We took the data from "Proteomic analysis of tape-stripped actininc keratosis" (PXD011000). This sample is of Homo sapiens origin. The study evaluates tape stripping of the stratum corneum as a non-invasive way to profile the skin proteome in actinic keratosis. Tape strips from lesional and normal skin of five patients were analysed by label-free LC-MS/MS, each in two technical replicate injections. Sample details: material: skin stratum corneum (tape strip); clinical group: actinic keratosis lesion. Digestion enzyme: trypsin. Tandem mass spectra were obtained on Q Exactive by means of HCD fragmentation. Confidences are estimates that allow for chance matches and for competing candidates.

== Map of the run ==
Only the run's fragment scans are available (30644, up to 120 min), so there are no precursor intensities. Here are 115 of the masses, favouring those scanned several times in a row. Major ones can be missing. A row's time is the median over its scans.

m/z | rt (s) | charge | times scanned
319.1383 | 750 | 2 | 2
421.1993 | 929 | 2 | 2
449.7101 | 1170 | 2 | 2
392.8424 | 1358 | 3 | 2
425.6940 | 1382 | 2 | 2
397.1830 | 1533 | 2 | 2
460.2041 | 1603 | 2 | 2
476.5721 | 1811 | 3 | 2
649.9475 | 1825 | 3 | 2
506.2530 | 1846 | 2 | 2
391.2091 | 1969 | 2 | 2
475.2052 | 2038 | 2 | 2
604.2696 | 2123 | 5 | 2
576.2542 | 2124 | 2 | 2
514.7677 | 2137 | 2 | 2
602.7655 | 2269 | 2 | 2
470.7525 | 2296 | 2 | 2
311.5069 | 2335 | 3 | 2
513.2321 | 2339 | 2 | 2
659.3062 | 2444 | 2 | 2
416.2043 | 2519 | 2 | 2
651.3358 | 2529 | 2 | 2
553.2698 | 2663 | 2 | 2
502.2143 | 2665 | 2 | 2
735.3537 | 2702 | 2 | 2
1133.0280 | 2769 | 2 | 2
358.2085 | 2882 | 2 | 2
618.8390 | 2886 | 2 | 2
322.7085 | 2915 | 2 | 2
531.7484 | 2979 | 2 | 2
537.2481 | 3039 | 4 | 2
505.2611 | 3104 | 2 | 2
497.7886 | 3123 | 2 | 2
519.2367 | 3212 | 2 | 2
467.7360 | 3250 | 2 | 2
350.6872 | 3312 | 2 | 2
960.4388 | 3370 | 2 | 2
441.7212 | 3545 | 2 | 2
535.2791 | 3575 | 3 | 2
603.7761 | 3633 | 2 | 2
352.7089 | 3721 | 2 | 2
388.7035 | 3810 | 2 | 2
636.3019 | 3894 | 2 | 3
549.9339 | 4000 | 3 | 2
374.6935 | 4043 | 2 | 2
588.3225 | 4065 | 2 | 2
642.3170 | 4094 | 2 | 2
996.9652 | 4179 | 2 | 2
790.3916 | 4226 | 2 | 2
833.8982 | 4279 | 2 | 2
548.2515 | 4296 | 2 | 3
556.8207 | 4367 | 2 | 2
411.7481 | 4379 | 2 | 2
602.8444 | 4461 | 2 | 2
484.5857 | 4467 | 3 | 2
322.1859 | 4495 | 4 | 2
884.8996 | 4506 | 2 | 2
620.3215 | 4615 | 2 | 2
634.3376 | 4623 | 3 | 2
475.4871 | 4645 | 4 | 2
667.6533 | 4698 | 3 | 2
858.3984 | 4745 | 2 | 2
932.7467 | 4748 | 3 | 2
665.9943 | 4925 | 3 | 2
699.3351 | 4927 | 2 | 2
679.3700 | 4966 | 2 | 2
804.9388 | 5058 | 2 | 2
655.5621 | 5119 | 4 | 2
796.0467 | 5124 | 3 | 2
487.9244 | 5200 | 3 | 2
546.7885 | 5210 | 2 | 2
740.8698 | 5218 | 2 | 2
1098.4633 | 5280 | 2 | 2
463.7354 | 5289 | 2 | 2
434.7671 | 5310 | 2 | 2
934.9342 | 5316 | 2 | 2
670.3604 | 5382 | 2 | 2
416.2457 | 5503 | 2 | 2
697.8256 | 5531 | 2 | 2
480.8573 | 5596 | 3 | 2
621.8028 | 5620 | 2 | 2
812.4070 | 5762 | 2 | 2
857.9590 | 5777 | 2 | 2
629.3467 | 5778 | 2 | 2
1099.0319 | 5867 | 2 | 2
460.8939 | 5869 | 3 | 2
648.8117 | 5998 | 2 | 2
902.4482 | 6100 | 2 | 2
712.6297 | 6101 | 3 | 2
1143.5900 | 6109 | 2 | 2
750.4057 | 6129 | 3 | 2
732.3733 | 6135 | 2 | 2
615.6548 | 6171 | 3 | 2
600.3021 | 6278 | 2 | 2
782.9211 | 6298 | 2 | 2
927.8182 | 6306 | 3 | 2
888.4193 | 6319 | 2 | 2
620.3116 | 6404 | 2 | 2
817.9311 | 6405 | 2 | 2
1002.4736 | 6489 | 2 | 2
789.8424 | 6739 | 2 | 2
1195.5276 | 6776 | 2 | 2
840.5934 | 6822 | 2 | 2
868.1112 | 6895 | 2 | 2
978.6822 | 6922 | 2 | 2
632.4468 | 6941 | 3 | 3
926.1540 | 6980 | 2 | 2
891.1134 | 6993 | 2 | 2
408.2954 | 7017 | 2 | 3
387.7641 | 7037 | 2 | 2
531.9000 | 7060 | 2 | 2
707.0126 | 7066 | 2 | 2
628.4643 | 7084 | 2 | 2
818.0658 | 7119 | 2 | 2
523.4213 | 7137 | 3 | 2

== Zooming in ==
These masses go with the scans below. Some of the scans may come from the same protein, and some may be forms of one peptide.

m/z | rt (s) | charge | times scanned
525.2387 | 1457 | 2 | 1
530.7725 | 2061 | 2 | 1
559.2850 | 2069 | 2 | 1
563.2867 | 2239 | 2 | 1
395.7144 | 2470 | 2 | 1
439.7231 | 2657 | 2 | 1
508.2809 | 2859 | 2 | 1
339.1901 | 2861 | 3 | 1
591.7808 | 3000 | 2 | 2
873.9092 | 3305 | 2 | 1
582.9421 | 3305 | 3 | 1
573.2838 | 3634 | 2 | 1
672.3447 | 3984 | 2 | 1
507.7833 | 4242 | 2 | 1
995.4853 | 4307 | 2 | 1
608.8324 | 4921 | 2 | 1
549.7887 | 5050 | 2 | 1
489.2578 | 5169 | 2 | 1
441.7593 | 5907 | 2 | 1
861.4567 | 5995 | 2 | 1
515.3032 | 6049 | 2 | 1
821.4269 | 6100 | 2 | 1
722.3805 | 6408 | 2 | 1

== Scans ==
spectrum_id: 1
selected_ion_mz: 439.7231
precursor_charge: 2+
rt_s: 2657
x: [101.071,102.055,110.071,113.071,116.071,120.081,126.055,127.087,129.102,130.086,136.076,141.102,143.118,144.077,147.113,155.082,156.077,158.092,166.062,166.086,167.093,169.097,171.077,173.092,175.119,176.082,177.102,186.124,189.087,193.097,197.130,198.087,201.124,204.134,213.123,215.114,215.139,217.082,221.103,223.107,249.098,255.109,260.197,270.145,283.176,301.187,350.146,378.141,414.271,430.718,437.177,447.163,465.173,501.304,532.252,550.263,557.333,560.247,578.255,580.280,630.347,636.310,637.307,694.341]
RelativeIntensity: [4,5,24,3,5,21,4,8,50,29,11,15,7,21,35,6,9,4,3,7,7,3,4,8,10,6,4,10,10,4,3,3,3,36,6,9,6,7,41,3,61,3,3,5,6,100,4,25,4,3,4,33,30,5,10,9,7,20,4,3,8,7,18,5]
Match: (pyro)-QHESIPGK [very high, 99%]
Source protein: Immortalization up-regulated protein (IMUP, Q9GZP8)
Ion assignments: 147.11 [y1]; 204.13 [y2]; 301.19 [y3]; 414.27 [y4]; 501.30 [y5]; 630.35 [y6]; 249.10 [b2]; 378.14 [b3]; 465.17 [b4]; 578.26 [b5]; 129.10 [y1-H2O]; 130.09 [y1-NH3]; 186.12 [y2-H2O]; 283.18 [y3-H2O]; 447.16 [b4-H2O]; 560.25 [b5-H2O]; 221.10 [a2]; 350.15 [a3]; 437.18 [a4]; 550.26 [a5]; 430.72 [parent-H2O 2+]; 127.09 [internal PG-CO]; 155.08 [internal PG]; 189.09 [internal ES-CO]; 201.12 [internal SI]; 217.08 [internal ES]; 101.07 [Q immonium]; 102.06 [E immonium]; 110.07 [H immonium]

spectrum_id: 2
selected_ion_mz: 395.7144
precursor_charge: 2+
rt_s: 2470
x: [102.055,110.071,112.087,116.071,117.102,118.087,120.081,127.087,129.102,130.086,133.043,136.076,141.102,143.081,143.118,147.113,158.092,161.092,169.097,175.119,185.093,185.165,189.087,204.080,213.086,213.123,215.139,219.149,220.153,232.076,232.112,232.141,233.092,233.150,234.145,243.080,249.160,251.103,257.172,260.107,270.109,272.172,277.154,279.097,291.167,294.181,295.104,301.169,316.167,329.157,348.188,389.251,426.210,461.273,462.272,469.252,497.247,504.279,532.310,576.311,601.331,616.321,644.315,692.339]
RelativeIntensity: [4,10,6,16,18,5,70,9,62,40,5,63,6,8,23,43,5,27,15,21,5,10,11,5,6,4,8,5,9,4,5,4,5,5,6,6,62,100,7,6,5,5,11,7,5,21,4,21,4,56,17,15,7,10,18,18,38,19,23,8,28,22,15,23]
Match: RGDPAFK [high, 85%]; alternatively another sequence or form [very low, 15%]
Source protein: TOMM20-like protein 1 (TOMM20L, Q6UXN7)
Ion assignments: 147.11 [y1]; 294.18 [y2]; 462.27 [y4]; 329.16 [b3]; 426.21 [b4]; 497.25 [b5]; 644.32 [b6]; 129.10 [y1-H2O]; 130.09 [y1-NH3]; 277.15 [y2-NH3]; 348.19 [y3-NH3]; 469.25 [a5]; 616.32 [a6]; 270.11 [internal GDP]; 316.17 [internal PAF]; 112.09 [R-NH3 immonium]; 120.08 [F immonium]

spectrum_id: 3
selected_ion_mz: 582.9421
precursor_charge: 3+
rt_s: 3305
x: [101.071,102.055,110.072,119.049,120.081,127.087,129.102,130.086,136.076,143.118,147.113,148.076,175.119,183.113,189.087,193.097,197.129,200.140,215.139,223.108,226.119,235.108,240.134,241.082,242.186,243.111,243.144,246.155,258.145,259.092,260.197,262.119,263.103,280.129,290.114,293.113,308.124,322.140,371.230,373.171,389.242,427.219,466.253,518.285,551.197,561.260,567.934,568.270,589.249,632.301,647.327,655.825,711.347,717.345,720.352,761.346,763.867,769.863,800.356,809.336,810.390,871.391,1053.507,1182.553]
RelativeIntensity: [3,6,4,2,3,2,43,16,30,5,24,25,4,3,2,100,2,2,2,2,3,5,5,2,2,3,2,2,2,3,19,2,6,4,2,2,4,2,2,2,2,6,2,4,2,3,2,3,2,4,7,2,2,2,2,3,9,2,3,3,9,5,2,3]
Match: (cam)-YSEKEDKYEEEIK [high, 90%]
Source protein: Tropomyosin alpha-4 chain (TPM4, P67936)
Ion assignments: 147.11 [y1]; 260.20 [y2]; 389.24 [y3]; 518.29 [y4]; 647.33 [y5]; 810.39 [y6]; 1053.51 [y8]; 1182.55 [y9]; 655.83 [y10 2+]; 720.35 [y11 2+]; 763.87 [y12 2+]; 308.12 [b2]; 809.34 [b6]; 129.10 [y1-H2O]; 130.09 [y1-NH3]; 242.19 [y2-H2O]; 371.23 [y3-H2O]; 711.35 [y11-H2O 2+]; 290.11 [b2-H2O]; 193.10 [a1]; 280.13 [a2]; 240.13 [internal EK-H2O]; 241.08 [internal EE-H2O]; 258.15 [internal EK]; 259.09 [internal EE]; 293.11 [internal YE]; 373.17 [internal KED]; 551.20 [internal YEEE]; 102.06 [E immonium]; 136.08 [Y immonium]

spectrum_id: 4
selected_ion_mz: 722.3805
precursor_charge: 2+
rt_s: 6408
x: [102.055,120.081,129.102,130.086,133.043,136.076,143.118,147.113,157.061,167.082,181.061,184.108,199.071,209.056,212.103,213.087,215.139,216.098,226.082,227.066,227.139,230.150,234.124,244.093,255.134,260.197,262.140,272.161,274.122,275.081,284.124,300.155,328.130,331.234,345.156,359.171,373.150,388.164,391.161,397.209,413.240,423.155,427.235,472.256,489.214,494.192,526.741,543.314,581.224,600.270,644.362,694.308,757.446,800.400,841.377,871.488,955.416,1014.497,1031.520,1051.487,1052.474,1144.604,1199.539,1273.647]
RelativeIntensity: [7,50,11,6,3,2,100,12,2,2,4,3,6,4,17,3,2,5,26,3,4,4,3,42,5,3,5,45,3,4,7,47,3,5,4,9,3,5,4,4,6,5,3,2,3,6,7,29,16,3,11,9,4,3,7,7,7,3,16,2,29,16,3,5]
Match: (cam)-LEIC(cam)NLTPDALK [high, 85%]; alternatively another sequence or form [very low, 15%]
Source protein: Calpain-1 catalytic subunit (CAPN1, P07384)
Ion assignments: 147.11 [y1]; 260.20 [y2]; 331.23 [y3]; 543.31 [y5]; 644.36 [y6]; 757.45 [y7]; 871.49 [y8]; 1031.52 [y9]; 1144.60 [y10]; 1273.65 [y11]; 300.16 [b2]; 413.24 [b3]; 800.40 [b6]; 129.10 [y1-H2O]; 130.09 [y1-NH3]; 1014.50 [y9-NH3]; 143.12 [a1]; 272.16 [a2]; 213.09 [internal PD]; 215.14 [internal LT]; 274.12 [internal IC(cam)]; 275.08 [internal C(cam)N]; 284.12 [internal PDA]; 388.16 [internal IC(cam)N]; 397.21 [internal PDAL]; 489.21 [internal C(cam)NLT]; 102.06 [E immonium]; 133.04 [C(cam) immonium]

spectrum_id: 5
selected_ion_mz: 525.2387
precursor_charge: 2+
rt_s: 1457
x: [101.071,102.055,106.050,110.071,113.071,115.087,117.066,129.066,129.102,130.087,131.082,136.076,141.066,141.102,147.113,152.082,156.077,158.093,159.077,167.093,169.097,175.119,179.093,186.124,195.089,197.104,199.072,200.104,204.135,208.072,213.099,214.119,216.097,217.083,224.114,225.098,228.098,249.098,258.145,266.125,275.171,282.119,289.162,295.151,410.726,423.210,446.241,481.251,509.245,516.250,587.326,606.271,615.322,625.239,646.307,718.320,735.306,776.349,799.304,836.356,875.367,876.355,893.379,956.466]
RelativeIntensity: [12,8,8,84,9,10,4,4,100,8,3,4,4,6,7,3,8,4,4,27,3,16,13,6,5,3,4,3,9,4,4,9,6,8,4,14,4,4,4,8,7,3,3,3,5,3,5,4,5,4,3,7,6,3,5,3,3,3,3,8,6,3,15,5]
Match: not identified

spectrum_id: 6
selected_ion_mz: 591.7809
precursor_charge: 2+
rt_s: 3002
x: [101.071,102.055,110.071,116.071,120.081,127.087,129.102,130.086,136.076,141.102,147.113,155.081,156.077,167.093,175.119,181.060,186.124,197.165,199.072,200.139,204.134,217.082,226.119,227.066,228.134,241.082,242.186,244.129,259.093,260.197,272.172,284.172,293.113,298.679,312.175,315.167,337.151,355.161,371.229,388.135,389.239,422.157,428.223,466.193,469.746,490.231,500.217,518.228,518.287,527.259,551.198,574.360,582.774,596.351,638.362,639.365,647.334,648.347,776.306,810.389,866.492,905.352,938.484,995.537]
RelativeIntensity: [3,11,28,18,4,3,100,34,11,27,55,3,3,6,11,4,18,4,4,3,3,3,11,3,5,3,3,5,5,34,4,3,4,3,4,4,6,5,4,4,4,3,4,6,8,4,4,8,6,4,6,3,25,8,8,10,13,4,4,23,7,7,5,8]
Against scan 3, the neutral mass is about 564.26 Da lighter. Shared peaks include scan 3's y1, y2, y3, y4 and y6.
Match: EDKYEEEIK [very high, 99%]
Source protein: Tropomyosin alpha-4 chain (TPM4, P67936) (or a close relative)
Ion assignments: 147.11 [y1]; 260.20 [y2]; 389.24 [y3]; 518.29 [y4]; 810.39 [y6]; 938.48 [y7]; 469.75 [y7 2+]; 527.26 [y8 2+]; 129.10 [y1-H2O]; 130.09 [y1-NH3]; 242.19 [y2-H2O]; 371.23 [y3-H2O]; 227.07 [b2-H2O]; 355.16 [b3-H2O]; 518.23 [b4-H2O]; 776.31 [b6-H2O]; 905.35 [b7-H2O]; 102.06 [a1]; 217.08 [a2]; 582.77 [parent-H2O 2+]; 241.08 [internal EE-H2O]; 244.13 [internal DK]; 259.09 [internal EE]; 293.11 [internal YE]; 388.14 [internal EEE]; 422.16 [internal YEE]; 551.20 [internal YEEE]; 136.08 [Y immonium]

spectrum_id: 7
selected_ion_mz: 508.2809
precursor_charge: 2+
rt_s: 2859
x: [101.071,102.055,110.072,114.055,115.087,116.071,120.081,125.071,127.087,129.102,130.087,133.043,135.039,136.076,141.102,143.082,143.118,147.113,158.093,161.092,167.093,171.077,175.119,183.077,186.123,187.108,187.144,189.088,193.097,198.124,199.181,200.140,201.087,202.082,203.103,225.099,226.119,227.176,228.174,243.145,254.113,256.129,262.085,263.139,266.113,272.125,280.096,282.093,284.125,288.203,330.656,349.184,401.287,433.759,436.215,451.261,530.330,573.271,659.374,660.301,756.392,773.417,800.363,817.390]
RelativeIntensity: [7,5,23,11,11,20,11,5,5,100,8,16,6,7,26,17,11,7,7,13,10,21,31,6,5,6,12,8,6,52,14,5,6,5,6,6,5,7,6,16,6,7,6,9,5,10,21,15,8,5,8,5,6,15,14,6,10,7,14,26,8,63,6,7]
Match: (cam)-GKNEELIR [high, 85%]; alternatively another sequence or form [very low, 15%]
Source protein: Lysophospholipase D GDPD3 (GDPD3, Q7L5L3)
Ion assignments: 175.12 [y1]; 288.20 [y2]; 401.29 [y3]; 530.33 [y4]; 659.37 [y5]; 773.42 [y6]; 451.26 [y7 2+]; 243.15 [b2]; 158.09 [y1-NH3]; 756.39 [y6-NH3]; 226.12 [b2-NH3]; 102.06 [E immonium]

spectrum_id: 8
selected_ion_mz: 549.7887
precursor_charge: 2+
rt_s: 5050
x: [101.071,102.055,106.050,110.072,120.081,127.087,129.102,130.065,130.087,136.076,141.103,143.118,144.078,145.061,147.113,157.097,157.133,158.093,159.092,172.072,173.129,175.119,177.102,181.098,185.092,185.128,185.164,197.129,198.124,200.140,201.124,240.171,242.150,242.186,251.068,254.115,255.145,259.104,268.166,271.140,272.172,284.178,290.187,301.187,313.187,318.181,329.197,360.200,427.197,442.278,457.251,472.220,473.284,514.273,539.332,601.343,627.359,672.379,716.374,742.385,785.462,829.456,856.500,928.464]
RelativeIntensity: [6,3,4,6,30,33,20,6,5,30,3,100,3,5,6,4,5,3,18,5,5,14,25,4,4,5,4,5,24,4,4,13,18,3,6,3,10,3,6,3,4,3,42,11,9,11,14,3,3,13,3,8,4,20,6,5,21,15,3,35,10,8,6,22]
Match: (cam)-IWDIGGQPR [low, 45%]; alternatively (cam)-LWDIGGQPR [low, 45%]
The I/L forms fit the peaks equally well.
Source protein: ADP-ribosylation factor-like protein 8B (ARL8B, Q9NVJ2) (or a close relative)
Ion assignments under the best match: 175.12 [y1]; 272.17 [y2]; 457.25 [y4]; 514.27 [y5]; 627.36 [y6]; 742.39 [y7]; 928.46 [y8]; 472.22 [b3]; 158.09 [y1-NH3]; 255.15 [y2-NH3]; 143.12 [a1]; 329.20 [a2]; 101.07 [Q immonium]; 159.09 [W immonium]

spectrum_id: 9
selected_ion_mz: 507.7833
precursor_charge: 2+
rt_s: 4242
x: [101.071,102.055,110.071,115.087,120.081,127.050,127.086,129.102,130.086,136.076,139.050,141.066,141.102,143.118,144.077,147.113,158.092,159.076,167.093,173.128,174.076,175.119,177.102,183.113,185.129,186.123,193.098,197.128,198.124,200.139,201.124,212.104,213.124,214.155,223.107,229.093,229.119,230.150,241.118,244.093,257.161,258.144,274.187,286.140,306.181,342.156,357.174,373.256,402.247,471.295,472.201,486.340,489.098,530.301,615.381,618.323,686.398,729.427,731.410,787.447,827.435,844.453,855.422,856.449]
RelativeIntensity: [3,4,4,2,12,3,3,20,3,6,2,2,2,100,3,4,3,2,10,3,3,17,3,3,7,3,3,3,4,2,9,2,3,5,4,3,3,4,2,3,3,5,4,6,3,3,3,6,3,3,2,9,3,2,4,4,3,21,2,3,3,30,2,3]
Match: (cam)-IDNELVVR [high, 85%]; alternatively another sequence or form [very low, 15%]
Source protein: NADH-cytochrome b5 reductase 2 (CYB5R2, Q6BCY4)
Ion assignments: 175.12 [y1]; 274.19 [y2]; 373.26 [y3]; 486.34 [y4]; 615.38 [y5]; 729.43 [y6]; 844.45 [y7]; 286.14 [b2]; 158.09 [y1-NH3]; 257.16 [y2-NH3]; 143.12 [a1]; 258.14 [a2]; 244.09 [internal NE]; 357.17 [internal NEL]; 472.20 [internal DNEL]; 102.06 [E immonium]

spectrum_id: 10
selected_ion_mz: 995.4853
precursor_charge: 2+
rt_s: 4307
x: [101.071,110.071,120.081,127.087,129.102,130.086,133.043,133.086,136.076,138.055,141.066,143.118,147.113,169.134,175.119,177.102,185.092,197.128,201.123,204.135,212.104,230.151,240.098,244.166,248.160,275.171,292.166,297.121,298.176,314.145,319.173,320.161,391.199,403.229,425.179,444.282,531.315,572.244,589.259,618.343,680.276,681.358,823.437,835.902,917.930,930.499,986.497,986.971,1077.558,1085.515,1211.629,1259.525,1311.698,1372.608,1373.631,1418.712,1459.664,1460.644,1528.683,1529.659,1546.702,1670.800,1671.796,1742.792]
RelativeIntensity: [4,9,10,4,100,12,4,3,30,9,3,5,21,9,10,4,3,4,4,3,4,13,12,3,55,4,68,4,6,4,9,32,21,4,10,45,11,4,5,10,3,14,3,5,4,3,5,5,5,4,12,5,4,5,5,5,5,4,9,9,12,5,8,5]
Match: not identified

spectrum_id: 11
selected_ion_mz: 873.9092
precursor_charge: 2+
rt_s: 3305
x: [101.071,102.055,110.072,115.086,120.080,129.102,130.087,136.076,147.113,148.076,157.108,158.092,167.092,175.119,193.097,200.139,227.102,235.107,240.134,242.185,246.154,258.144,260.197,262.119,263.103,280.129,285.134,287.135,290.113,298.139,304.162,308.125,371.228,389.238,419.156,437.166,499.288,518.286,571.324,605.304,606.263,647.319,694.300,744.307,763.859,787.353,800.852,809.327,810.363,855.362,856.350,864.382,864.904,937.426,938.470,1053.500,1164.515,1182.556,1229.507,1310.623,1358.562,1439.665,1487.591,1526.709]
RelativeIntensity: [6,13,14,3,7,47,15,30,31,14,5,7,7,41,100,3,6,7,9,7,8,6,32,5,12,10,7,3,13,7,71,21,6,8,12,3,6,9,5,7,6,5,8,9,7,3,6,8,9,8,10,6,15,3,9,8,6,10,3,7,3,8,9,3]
The same neutral mass as scan 3, in a different charge state and at about the same time. The peaks in common include that scan's y1, y2, y3, y4, y5, y8, y9 and y12 2+.
Match: (cam)-YSEKEDKYEEEIK [moderate, 80%]; alternatively another sequence or form [very low, 20%]
Source protein: Tropomyosin alpha-4 chain (TPM4, P67936), if the peptide is right
Ion assignments: 147.11 [y1]; 260.20 [y2]; 389.24 [y3]; 518.29 [y4]; 647.32 [y5]; 938.47 [y7]; 1053.50 [y8]; 1182.56 [y9]; 1310.62 [y10]; 1439.67 [y11]; 1526.71 [y12]; 763.86 [y12 2+]; 308.13 [b2]; 437.17 [b3]; 694.30 [b5]; 809.33 [b6]; 937.43 [b7]; 1229.51 [b9]; 1358.56 [b10]; 1487.59 [b11]; 744.31 [b11 2+]; 800.85 [b12 2+]; 129.10 [y1-H2O]; 130.09 [y1-NH3]; 242.19 [y2-H2O]; 371.23 [y3-H2O]; 1164.52 [y9-H2O]; 290.11 [b2-H2O]; 419.16 [b3-H2O]; 606.26 [b9-H2O 2+]; 193.10 [a1]; 280.13 [a2]; 864.90 [parent-H2O 2+]; 240.13 [internal EK-H2O]; 258.14 [internal EK]; 102.06 [E immonium]; 136.08 [Y immonium]

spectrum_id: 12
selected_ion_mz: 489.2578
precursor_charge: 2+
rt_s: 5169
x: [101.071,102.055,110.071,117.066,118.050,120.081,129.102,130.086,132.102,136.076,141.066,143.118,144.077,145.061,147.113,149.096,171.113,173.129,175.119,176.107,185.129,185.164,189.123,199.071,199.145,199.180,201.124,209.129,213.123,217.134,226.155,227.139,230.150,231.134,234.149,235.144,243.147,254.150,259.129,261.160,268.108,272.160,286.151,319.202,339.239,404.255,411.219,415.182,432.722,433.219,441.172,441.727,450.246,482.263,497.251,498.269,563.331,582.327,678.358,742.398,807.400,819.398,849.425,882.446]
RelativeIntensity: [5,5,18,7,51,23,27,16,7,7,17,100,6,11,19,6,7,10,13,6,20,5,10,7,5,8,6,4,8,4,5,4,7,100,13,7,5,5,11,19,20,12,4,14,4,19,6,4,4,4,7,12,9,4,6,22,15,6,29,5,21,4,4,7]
Match: (cam)-LEDLFQR [high, 90%]
Source protein: Lysophospholipase D GDPD3 (GDPD3, Q7L5L3)
Ion assignments: 175.12 [y1]; 450.25 [y3]; 563.33 [y4]; 678.36 [y5]; 807.40 [y6]; 171.11 [b1]; 415.18 [b3]; 286.15 [y2-NH3]; 433.22 [y3-NH3]; 143.12 [a1]; 272.16 [a2]; 101.07 [Q immonium]; 102.06 [E immonium]; 120.08 [F immonium]

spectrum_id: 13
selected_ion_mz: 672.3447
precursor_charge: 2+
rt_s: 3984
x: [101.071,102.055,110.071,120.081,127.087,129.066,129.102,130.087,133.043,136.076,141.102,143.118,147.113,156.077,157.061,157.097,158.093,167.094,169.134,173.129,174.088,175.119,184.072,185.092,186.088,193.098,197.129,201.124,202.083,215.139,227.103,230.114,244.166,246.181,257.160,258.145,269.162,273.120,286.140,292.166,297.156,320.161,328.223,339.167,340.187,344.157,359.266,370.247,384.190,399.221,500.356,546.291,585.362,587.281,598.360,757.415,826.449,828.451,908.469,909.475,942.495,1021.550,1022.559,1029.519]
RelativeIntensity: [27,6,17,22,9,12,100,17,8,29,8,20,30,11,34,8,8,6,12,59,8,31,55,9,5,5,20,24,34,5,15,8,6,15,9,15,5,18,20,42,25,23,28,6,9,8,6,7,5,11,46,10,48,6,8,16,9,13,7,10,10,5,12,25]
Match: (cam)-GSLSNAGDPEIVK [moderate, 70%]; alternatively another sequence or form [very low, 30%]
Source protein: Nardilysin (NRDC, O43847), if the peptide is right
Ion assignments: 147.11 [y1]; 246.18 [y2]; 359.27 [y3]; 585.36 [y5]; 757.42 [y7]; 828.45 [y8]; 942.50 [y9]; 1029.52 [y10]; 202.08 [b2]; 587.28 [b6]; 129.10 [y1-H2O]; 130.09 [y1-NH3]; 184.07 [b2-H2O]; 297.16 [b3-H2O]; 384.19 [b4-H2O]; 174.09 [a2]; 273.12 [internal SNA]; 340.19 [internal PEI]; 102.06 [E immonium]

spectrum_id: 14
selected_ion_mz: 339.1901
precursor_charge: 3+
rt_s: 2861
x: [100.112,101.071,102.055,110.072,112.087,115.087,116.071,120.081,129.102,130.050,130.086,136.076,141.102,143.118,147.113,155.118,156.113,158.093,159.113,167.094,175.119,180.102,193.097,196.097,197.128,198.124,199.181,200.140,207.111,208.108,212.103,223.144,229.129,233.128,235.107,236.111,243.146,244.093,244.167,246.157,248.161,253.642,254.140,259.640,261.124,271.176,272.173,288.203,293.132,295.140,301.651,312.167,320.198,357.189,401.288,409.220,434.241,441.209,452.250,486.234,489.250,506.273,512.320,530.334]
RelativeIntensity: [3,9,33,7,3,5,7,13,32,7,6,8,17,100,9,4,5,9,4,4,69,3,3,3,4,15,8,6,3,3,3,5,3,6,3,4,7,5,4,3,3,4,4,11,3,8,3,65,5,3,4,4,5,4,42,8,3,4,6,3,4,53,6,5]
The same neutral mass as scan 7, at another charge and at about the same time. The peaks in common include that scan's b2, y1, y2, y3 and y4.
Match: (cam)-GKNEELIR [moderate, 70%]; alternatively another sequence or form [very low, 30%]
Source protein: Lysophospholipase D GDPD3 (GDPD3, Q7L5L3), if the peptide is right
Ion assignments: 175.12 [y1]; 288.20 [y2]; 401.29 [y3]; 530.33 [y4]; 243.15 [b2]; 357.19 [b3]; 486.23 [b4]; 158.09 [y1-NH3]; 271.18 [y2-NH3]; 512.32 [y4-H2O]; 235.11 [b4-NH3 2+]; 102.06 [E immonium]; 112.09 [R-NH3 immonium]

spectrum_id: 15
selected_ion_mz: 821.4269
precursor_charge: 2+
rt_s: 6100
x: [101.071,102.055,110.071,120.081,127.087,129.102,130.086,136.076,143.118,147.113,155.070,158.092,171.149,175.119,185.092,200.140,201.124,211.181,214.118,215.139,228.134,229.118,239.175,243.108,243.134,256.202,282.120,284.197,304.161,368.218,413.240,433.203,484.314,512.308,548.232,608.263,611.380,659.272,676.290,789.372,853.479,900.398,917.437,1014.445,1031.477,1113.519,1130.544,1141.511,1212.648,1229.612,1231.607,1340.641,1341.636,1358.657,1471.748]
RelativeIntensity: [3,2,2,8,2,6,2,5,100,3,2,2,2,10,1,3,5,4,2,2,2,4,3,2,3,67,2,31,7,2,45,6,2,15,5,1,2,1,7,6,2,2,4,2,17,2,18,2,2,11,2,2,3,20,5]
Match: (cam)-ILEVVNQIQDEER [high, 85%]; alternatively another sequence or form [very low, 15%]
Source protein: Endonuclease domain-containing 1 protein (ENDOD1, O94919)
Ion assignments: 175.12 [y1]; 304.16 [y2]; 433.20 [y3]; 548.23 [y4]; 676.29 [y5]; 789.37 [y6]; 917.44 [y7]; 1031.48 [y8]; 1130.54 [y9]; 1229.61 [y10]; 1358.66 [y11]; 1471.75 [y12]; 284.20 [b2]; 413.24 [b3]; 512.31 [b4]; 611.38 [b5]; 853.48 [b7]; 158.09 [y1-NH3]; 1014.45 [y8-NH3]; 1113.52 [y9-NH3]; 1340.64 [y11-H2O]; 1341.64 [y11-NH3]; 143.12 [a1]; 256.20 [a2]; 484.31 [a4]; 201.12 [internal EV-CO]; 214.12 [internal VN]; 215.14 [internal LE-CO]; 229.12 [internal EV]; 243.11 [internal NQ]; 243.13 [internal LE]; 101.07 [Q immonium]; 102.06 [E immonium]

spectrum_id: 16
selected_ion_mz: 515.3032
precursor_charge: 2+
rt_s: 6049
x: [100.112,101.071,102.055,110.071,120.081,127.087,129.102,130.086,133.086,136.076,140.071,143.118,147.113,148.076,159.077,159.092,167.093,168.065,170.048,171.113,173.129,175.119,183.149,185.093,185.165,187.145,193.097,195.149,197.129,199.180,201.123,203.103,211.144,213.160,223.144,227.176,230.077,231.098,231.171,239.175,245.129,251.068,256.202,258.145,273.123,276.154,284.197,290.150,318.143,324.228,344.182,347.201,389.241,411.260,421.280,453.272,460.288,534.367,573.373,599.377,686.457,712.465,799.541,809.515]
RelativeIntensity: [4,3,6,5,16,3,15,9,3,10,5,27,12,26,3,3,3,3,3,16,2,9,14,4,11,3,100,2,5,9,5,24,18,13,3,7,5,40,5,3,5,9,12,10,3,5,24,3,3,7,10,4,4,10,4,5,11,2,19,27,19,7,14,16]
Match: (cam)-YPLPLIEK [high, 90%]
Source protein: NADH-cytochrome b5 reductase 2 (CYB5R2, Q6BCY4)
Ion assignments: 147.11 [y1]; 276.15 [y2]; 389.24 [y3]; 599.38 [y5]; 712.47 [y6]; 809.52 [y7]; 318.14 [b2]; 129.10 [y1-H2O]; 130.09 [y1-NH3]; 258.15 [y2-H2O]; 193.10 [a1]; 290.15 [a2]; 324.23 [internal LPL]; 421.28 [internal PLPL]; 453.27 [internal PLIE]; 534.37 [internal PLPLI]; 102.06 [E immonium]; 136.08 [Y immonium]

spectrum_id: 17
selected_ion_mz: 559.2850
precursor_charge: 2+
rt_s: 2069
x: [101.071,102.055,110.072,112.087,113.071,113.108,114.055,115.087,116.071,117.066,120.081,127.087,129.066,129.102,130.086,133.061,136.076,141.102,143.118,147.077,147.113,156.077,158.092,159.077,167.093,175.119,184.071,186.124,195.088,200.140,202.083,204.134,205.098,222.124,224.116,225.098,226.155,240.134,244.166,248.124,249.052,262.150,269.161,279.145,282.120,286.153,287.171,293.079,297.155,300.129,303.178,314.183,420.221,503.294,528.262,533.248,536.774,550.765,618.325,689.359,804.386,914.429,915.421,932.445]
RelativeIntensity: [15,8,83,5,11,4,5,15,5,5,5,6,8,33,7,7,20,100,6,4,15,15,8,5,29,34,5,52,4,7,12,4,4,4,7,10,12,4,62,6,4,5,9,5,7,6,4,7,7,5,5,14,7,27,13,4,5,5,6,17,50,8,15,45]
Match: (cam)-KQDADSLQR [high, 85%]; alternatively another sequence or form [very low, 15%]
Source protein: Farnesyl pyrophosphate synthase (FDPS, P14324)
Ion assignments: 175.12 [y1]; 303.18 [y2]; 503.29 [y4]; 618.33 [y5]; 689.36 [y6]; 804.39 [y7]; 932.45 [y8]; 186.12 [b1]; 314.18 [b2]; 158.09 [y1-NH3]; 286.15 [y2-NH3]; 914.43 [y8-H2O]; 915.42 [y8-NH3]; 297.16 [b2-NH3]; 101.07 [Q immonium]; 112.09 [R-NH3 immonium]

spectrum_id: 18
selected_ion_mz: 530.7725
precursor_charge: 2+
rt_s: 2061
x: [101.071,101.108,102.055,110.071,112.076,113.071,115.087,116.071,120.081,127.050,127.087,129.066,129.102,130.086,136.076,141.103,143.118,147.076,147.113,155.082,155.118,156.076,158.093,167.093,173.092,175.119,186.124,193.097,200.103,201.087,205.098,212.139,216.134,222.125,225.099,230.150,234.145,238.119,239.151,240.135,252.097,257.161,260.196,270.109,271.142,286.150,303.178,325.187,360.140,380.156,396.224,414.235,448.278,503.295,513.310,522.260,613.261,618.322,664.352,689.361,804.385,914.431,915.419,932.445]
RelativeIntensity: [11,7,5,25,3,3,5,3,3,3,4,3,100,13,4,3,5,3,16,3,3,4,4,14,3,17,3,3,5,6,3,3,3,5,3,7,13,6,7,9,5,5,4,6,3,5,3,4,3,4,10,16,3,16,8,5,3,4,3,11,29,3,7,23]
Compared with scan 17, this peptide measures about 57.02 Da lighter. Recurring here: that scan's y1, y2, y4, y5, y6, y7 and y8. Shifted by that mass: scan 17's b2 to 257.16.
Match: KQDADSLQR [very high, 99%]
Source protein: Farnesyl pyrophosphate synthase (FDPS, P14324)
Ion assignments: 175.12 [y1]; 303.18 [y2]; 503.30 [y4]; 618.32 [y5]; 689.36 [y6]; 804.39 [y7]; 932.45 [y8]; 257.16 [b2]; 158.09 [y1-NH3]; 286.15 [y2-NH3]; 914.43 [y8-H2O]; 915.42 [y8-NH3]; 239.15 [b2-H2O]; 240.14 [b2-NH3]; 101.11 [a1]; 522.26 [parent-NH3 2+]; 101.07 [Q immonium]

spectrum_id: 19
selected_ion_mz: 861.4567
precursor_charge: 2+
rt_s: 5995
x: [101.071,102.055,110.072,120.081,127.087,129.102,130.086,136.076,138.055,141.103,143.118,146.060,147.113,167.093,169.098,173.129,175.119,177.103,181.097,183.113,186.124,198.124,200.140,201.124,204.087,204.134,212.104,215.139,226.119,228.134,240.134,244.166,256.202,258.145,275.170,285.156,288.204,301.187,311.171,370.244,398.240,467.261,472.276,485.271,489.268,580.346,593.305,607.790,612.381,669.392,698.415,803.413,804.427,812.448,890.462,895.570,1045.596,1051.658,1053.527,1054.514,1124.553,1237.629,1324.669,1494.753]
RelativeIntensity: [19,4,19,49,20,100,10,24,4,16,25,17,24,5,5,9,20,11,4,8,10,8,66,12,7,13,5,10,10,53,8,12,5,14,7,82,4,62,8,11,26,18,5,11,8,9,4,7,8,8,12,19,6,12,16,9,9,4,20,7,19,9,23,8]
Match: (cam)-VAGISLAYSSVQDVQK [moderate, 70%]; alternatively another sequence or form [very low, 30%]
Source protein: ADP-ribosylhydrolase ARH3 (ADPRS, Q9NX46), if the peptide is right
Ion assignments: 147.11 [y1]; 275.17 [y2]; 489.27 [y4]; 803.41 [y7]; 890.46 [y8]; 1053.53 [y9]; 1124.55 [y10]; 1237.63 [y11]; 1324.67 [y12]; 1494.75 [y14]; 228.13 [b2]; 285.16 [b3]; 398.24 [b4]; 485.27 [b5]; 669.39 [b7]; 130.09 [y1-NH3]; 258.15 [y2-NH3]; 467.26 [b5-H2O]; 580.35 [b6-H2O]; 129.10 [a1]; 200.14 [a2]; 370.24 [a4]; 173.13 [internal IS-CO]; 183.11 [internal IS-H2O]; 201.12 [internal IS]; 101.07 [Q immonium]; 136.08 [Y immonium]

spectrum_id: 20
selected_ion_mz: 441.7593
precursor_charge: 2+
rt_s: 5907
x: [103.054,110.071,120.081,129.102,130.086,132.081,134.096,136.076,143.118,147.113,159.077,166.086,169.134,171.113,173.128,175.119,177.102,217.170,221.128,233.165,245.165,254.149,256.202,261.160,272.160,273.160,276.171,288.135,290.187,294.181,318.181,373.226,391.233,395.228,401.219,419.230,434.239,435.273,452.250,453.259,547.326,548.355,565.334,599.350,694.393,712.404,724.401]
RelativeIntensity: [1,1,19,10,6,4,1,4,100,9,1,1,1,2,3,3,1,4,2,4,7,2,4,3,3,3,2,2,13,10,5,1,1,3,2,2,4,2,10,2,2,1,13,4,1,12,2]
Match: (cam)-IFIGTFK [high, 85%]; alternatively another sequence or form [very low, 15%]
Source protein: Small nuclear ribonucleoprotein-associated proteins B and B' (SNRPB, P14678) (or a close relative)
Ion assignments: 147.11 [y1]; 294.18 [y2]; 395.23 [y3]; 452.25 [y4]; 565.33 [y5]; 712.40 [y6]; 171.11 [b1]; 318.18 [b2]; 129.10 [y1-H2O]; 130.09 [y1-NH3]; 276.17 [y2-H2O]; 434.24 [y4-H2O]; 547.33 [y5-H2O]; 694.39 [y6-H2O]; 143.12 [a1]; 290.19 [a2]; 159.08 [internal GT]; 233.17 [internal FI-CO]; 254.15 [internal IGT-H2O]; 261.16 [internal FI]; 272.16 [internal IGT]; 419.23 [internal FIGT]; 120.08 [F immonium]

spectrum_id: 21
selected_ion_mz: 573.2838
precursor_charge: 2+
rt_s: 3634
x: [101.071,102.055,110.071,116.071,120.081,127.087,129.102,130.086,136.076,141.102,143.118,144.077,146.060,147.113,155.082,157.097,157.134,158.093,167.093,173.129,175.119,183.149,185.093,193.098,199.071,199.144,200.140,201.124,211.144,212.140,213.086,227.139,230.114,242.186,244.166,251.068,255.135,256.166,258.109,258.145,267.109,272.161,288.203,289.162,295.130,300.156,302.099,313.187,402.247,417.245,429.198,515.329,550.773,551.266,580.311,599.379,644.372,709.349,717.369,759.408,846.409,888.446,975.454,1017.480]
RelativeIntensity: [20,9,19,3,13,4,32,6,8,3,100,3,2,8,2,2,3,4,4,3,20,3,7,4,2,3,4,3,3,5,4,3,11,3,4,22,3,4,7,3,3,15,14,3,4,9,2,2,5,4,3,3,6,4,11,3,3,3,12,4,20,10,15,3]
Match: (cam)-LEEHYELR [high, 90%]
Source protein: Plasminogen activator inhibitor 2 (SERPINB2, P05120)
Ion assignments: 175.12 [y1]; 288.20 [y2]; 417.25 [y3]; 580.31 [y4]; 717.37 [y5]; 846.41 [y6]; 975.45 [y7]; 300.16 [b2]; 429.20 [b3]; 158.09 [y1-NH3]; 143.12 [a1]; 272.16 [a2]; 267.11 [internal EH]; 102.06 [E immonium]; 110.07 [H immonium]; 136.08 [Y immonium]

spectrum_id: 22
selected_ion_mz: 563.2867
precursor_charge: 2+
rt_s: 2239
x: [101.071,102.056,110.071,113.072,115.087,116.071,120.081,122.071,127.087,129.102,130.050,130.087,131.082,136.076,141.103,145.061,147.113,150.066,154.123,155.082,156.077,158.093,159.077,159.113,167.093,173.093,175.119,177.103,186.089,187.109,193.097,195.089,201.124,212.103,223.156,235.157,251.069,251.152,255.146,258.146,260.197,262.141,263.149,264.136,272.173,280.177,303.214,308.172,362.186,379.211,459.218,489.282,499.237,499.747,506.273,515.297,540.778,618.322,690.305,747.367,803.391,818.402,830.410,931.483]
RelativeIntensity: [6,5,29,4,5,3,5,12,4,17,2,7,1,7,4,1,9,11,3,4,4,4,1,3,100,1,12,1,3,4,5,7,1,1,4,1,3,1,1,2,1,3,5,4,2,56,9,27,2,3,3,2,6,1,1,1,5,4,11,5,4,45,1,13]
Match: (cam)-HIAEEADRK [low, 55%]; alternatively H(cam)IAEEADRK [very low, 35%]
These differ only in where the modification sits.
Source protein: Tropomyosin alpha-4 chain (TPM4, P67936) (or a close relative)
Ion assignments under the best match: 147.11 [y1]; 303.21 [y2]; 489.28 [y4]; 618.32 [y5]; 747.37 [y6]; 818.40 [y7]; 931.48 [y8]; 195.09 [b1]; 308.17 [b2]; 379.21 [b3]; 129.10 [y1-H2O]; 130.09 [y1-NH3]; 167.09 [a1]; 280.18 [a2]; 102.06 [E immonium]; 110.07 [H immonium]

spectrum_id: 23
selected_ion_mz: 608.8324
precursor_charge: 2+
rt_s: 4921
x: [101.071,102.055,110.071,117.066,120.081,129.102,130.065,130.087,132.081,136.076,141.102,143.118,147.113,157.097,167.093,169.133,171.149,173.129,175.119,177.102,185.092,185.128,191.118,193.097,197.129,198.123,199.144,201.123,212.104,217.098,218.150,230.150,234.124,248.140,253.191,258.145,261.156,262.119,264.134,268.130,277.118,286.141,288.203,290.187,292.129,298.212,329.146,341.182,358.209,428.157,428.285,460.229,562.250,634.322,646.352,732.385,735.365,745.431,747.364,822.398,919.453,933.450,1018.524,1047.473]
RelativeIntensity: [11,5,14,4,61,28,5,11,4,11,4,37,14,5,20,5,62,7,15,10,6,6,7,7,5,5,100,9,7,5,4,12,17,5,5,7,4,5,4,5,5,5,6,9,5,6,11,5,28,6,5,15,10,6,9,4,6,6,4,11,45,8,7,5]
Match: VVVPSTFEPNK [very high, 99%]
Source protein: Calpain-1 catalytic subunit (CAPN1, P07384)
Ion assignments: 147.11 [y1]; 261.16 [y2]; 358.21 [y3]; 634.32 [y5]; 735.37 [y6]; 822.40 [y7]; 919.45 [y8]; 460.23 [y8 2+]; 1018.52 [y9]; 199.14 [b2]; 298.21 [b3]; 129.10 [y1-H2O]; 130.09 [y1-NH3]; 341.18 [y3-NH3]; 171.15 [a2]; 157.10 [internal PS-CO]; 169.13 [internal VP-CO]; 185.09 [internal PS]; 197.13 [internal VP]; 212.10 [internal PN]; 268.13 [internal PST-H2O]; 277.12 [internal FE]; 286.14 [internal PST]; 562.25 [internal PSTFE]; 102.06 [E immonium]; 120.08 [F immonium]

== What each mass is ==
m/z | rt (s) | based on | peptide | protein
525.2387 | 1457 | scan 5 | unassigned | -
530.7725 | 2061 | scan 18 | KQDADSLQR | FDPS
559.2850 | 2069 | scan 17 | (cam)-KQDADSLQR | FDPS
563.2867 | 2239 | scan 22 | (cam)-HIAEEADRK (site uncertain) | TPM4 (or a close relative)
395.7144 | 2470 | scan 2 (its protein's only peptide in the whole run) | RGDPAFK | TOMM20L (rests on one peptide)
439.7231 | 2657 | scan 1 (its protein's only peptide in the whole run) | (pyro)-QHESIPGK | IMUP (rests on one peptide)
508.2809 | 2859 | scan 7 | (cam)-GKNEELIR | GDPD3
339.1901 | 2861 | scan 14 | (cam)-GKNEELIR (uncertain) | GDPD3, if the peptide is right
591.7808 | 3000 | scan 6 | EDKYEEEIK | TPM4 (or a close relative)
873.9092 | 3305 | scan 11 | (cam)-YSEKEDKYEEEIK (uncertain) | TPM4, if the peptide is right
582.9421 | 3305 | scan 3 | (cam)-YSEKEDKYEEEIK | TPM4
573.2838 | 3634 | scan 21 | (cam)-LEEHYELR | SERPINB2
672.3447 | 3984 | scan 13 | (cam)-GSLSNAGDPEIVK (uncertain) | NRDC, if the peptide is right
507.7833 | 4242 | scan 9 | (cam)-IDNELVVR | CYB5R2
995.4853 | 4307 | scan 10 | unassigned | -
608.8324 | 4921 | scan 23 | VVVPSTFEPNK | CAPN1
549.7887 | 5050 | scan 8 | (cam)-IWDIGGQPR (I or L uncertain) | ARL8B (or a close relative)
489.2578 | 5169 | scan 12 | (cam)-LEDLFQR | GDPD3
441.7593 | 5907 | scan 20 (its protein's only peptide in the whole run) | (cam)-IFIGTFK | SNRPB (or a close relative) (rests on one peptide)
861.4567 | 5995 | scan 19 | (cam)-VAGISLAYSSVQDVQK (uncertain) | ADPRS, if the peptide is right
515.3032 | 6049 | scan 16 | (cam)-YPLPLIEK | CYB5R2
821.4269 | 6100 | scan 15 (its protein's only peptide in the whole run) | (cam)-ILEVVNQIQDEER | ENDOD1 (rests on one peptide)
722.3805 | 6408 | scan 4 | (cam)-LEIC(cam)NLTPDALK | CAPN1

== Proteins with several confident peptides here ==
- Scans 3, 6 and 22: 3 peptides of Tropomyosin alpha-4 chain (TPM4, P67936). These scans cover residues 117-125 and 178-190 of its 248 residues. 2 of the peptides could also come from a close relative. Scan 11 may belong here too.
- Scans 4 and 23: 2 peptides of Calpain-1 catalytic subunit (CAPN1, P07384). These scans cover residues 348-359 and 495-505 of its 714 residues.
- Scans 7 and 12: 2 peptides of Lysophospholipase D GDPD3 (GDPD3, Q7L5L3). These scans cover residues 135-141 and 153-160 of its 318 residues. Scan 14 may belong here too.
- Scans 9 and 16: 2 peptides of NADH-cytochrome b5 reductase 2 (CYB5R2, Q6BCY4). These scans cover residues 18-25 and 60-67 of its 276 residues.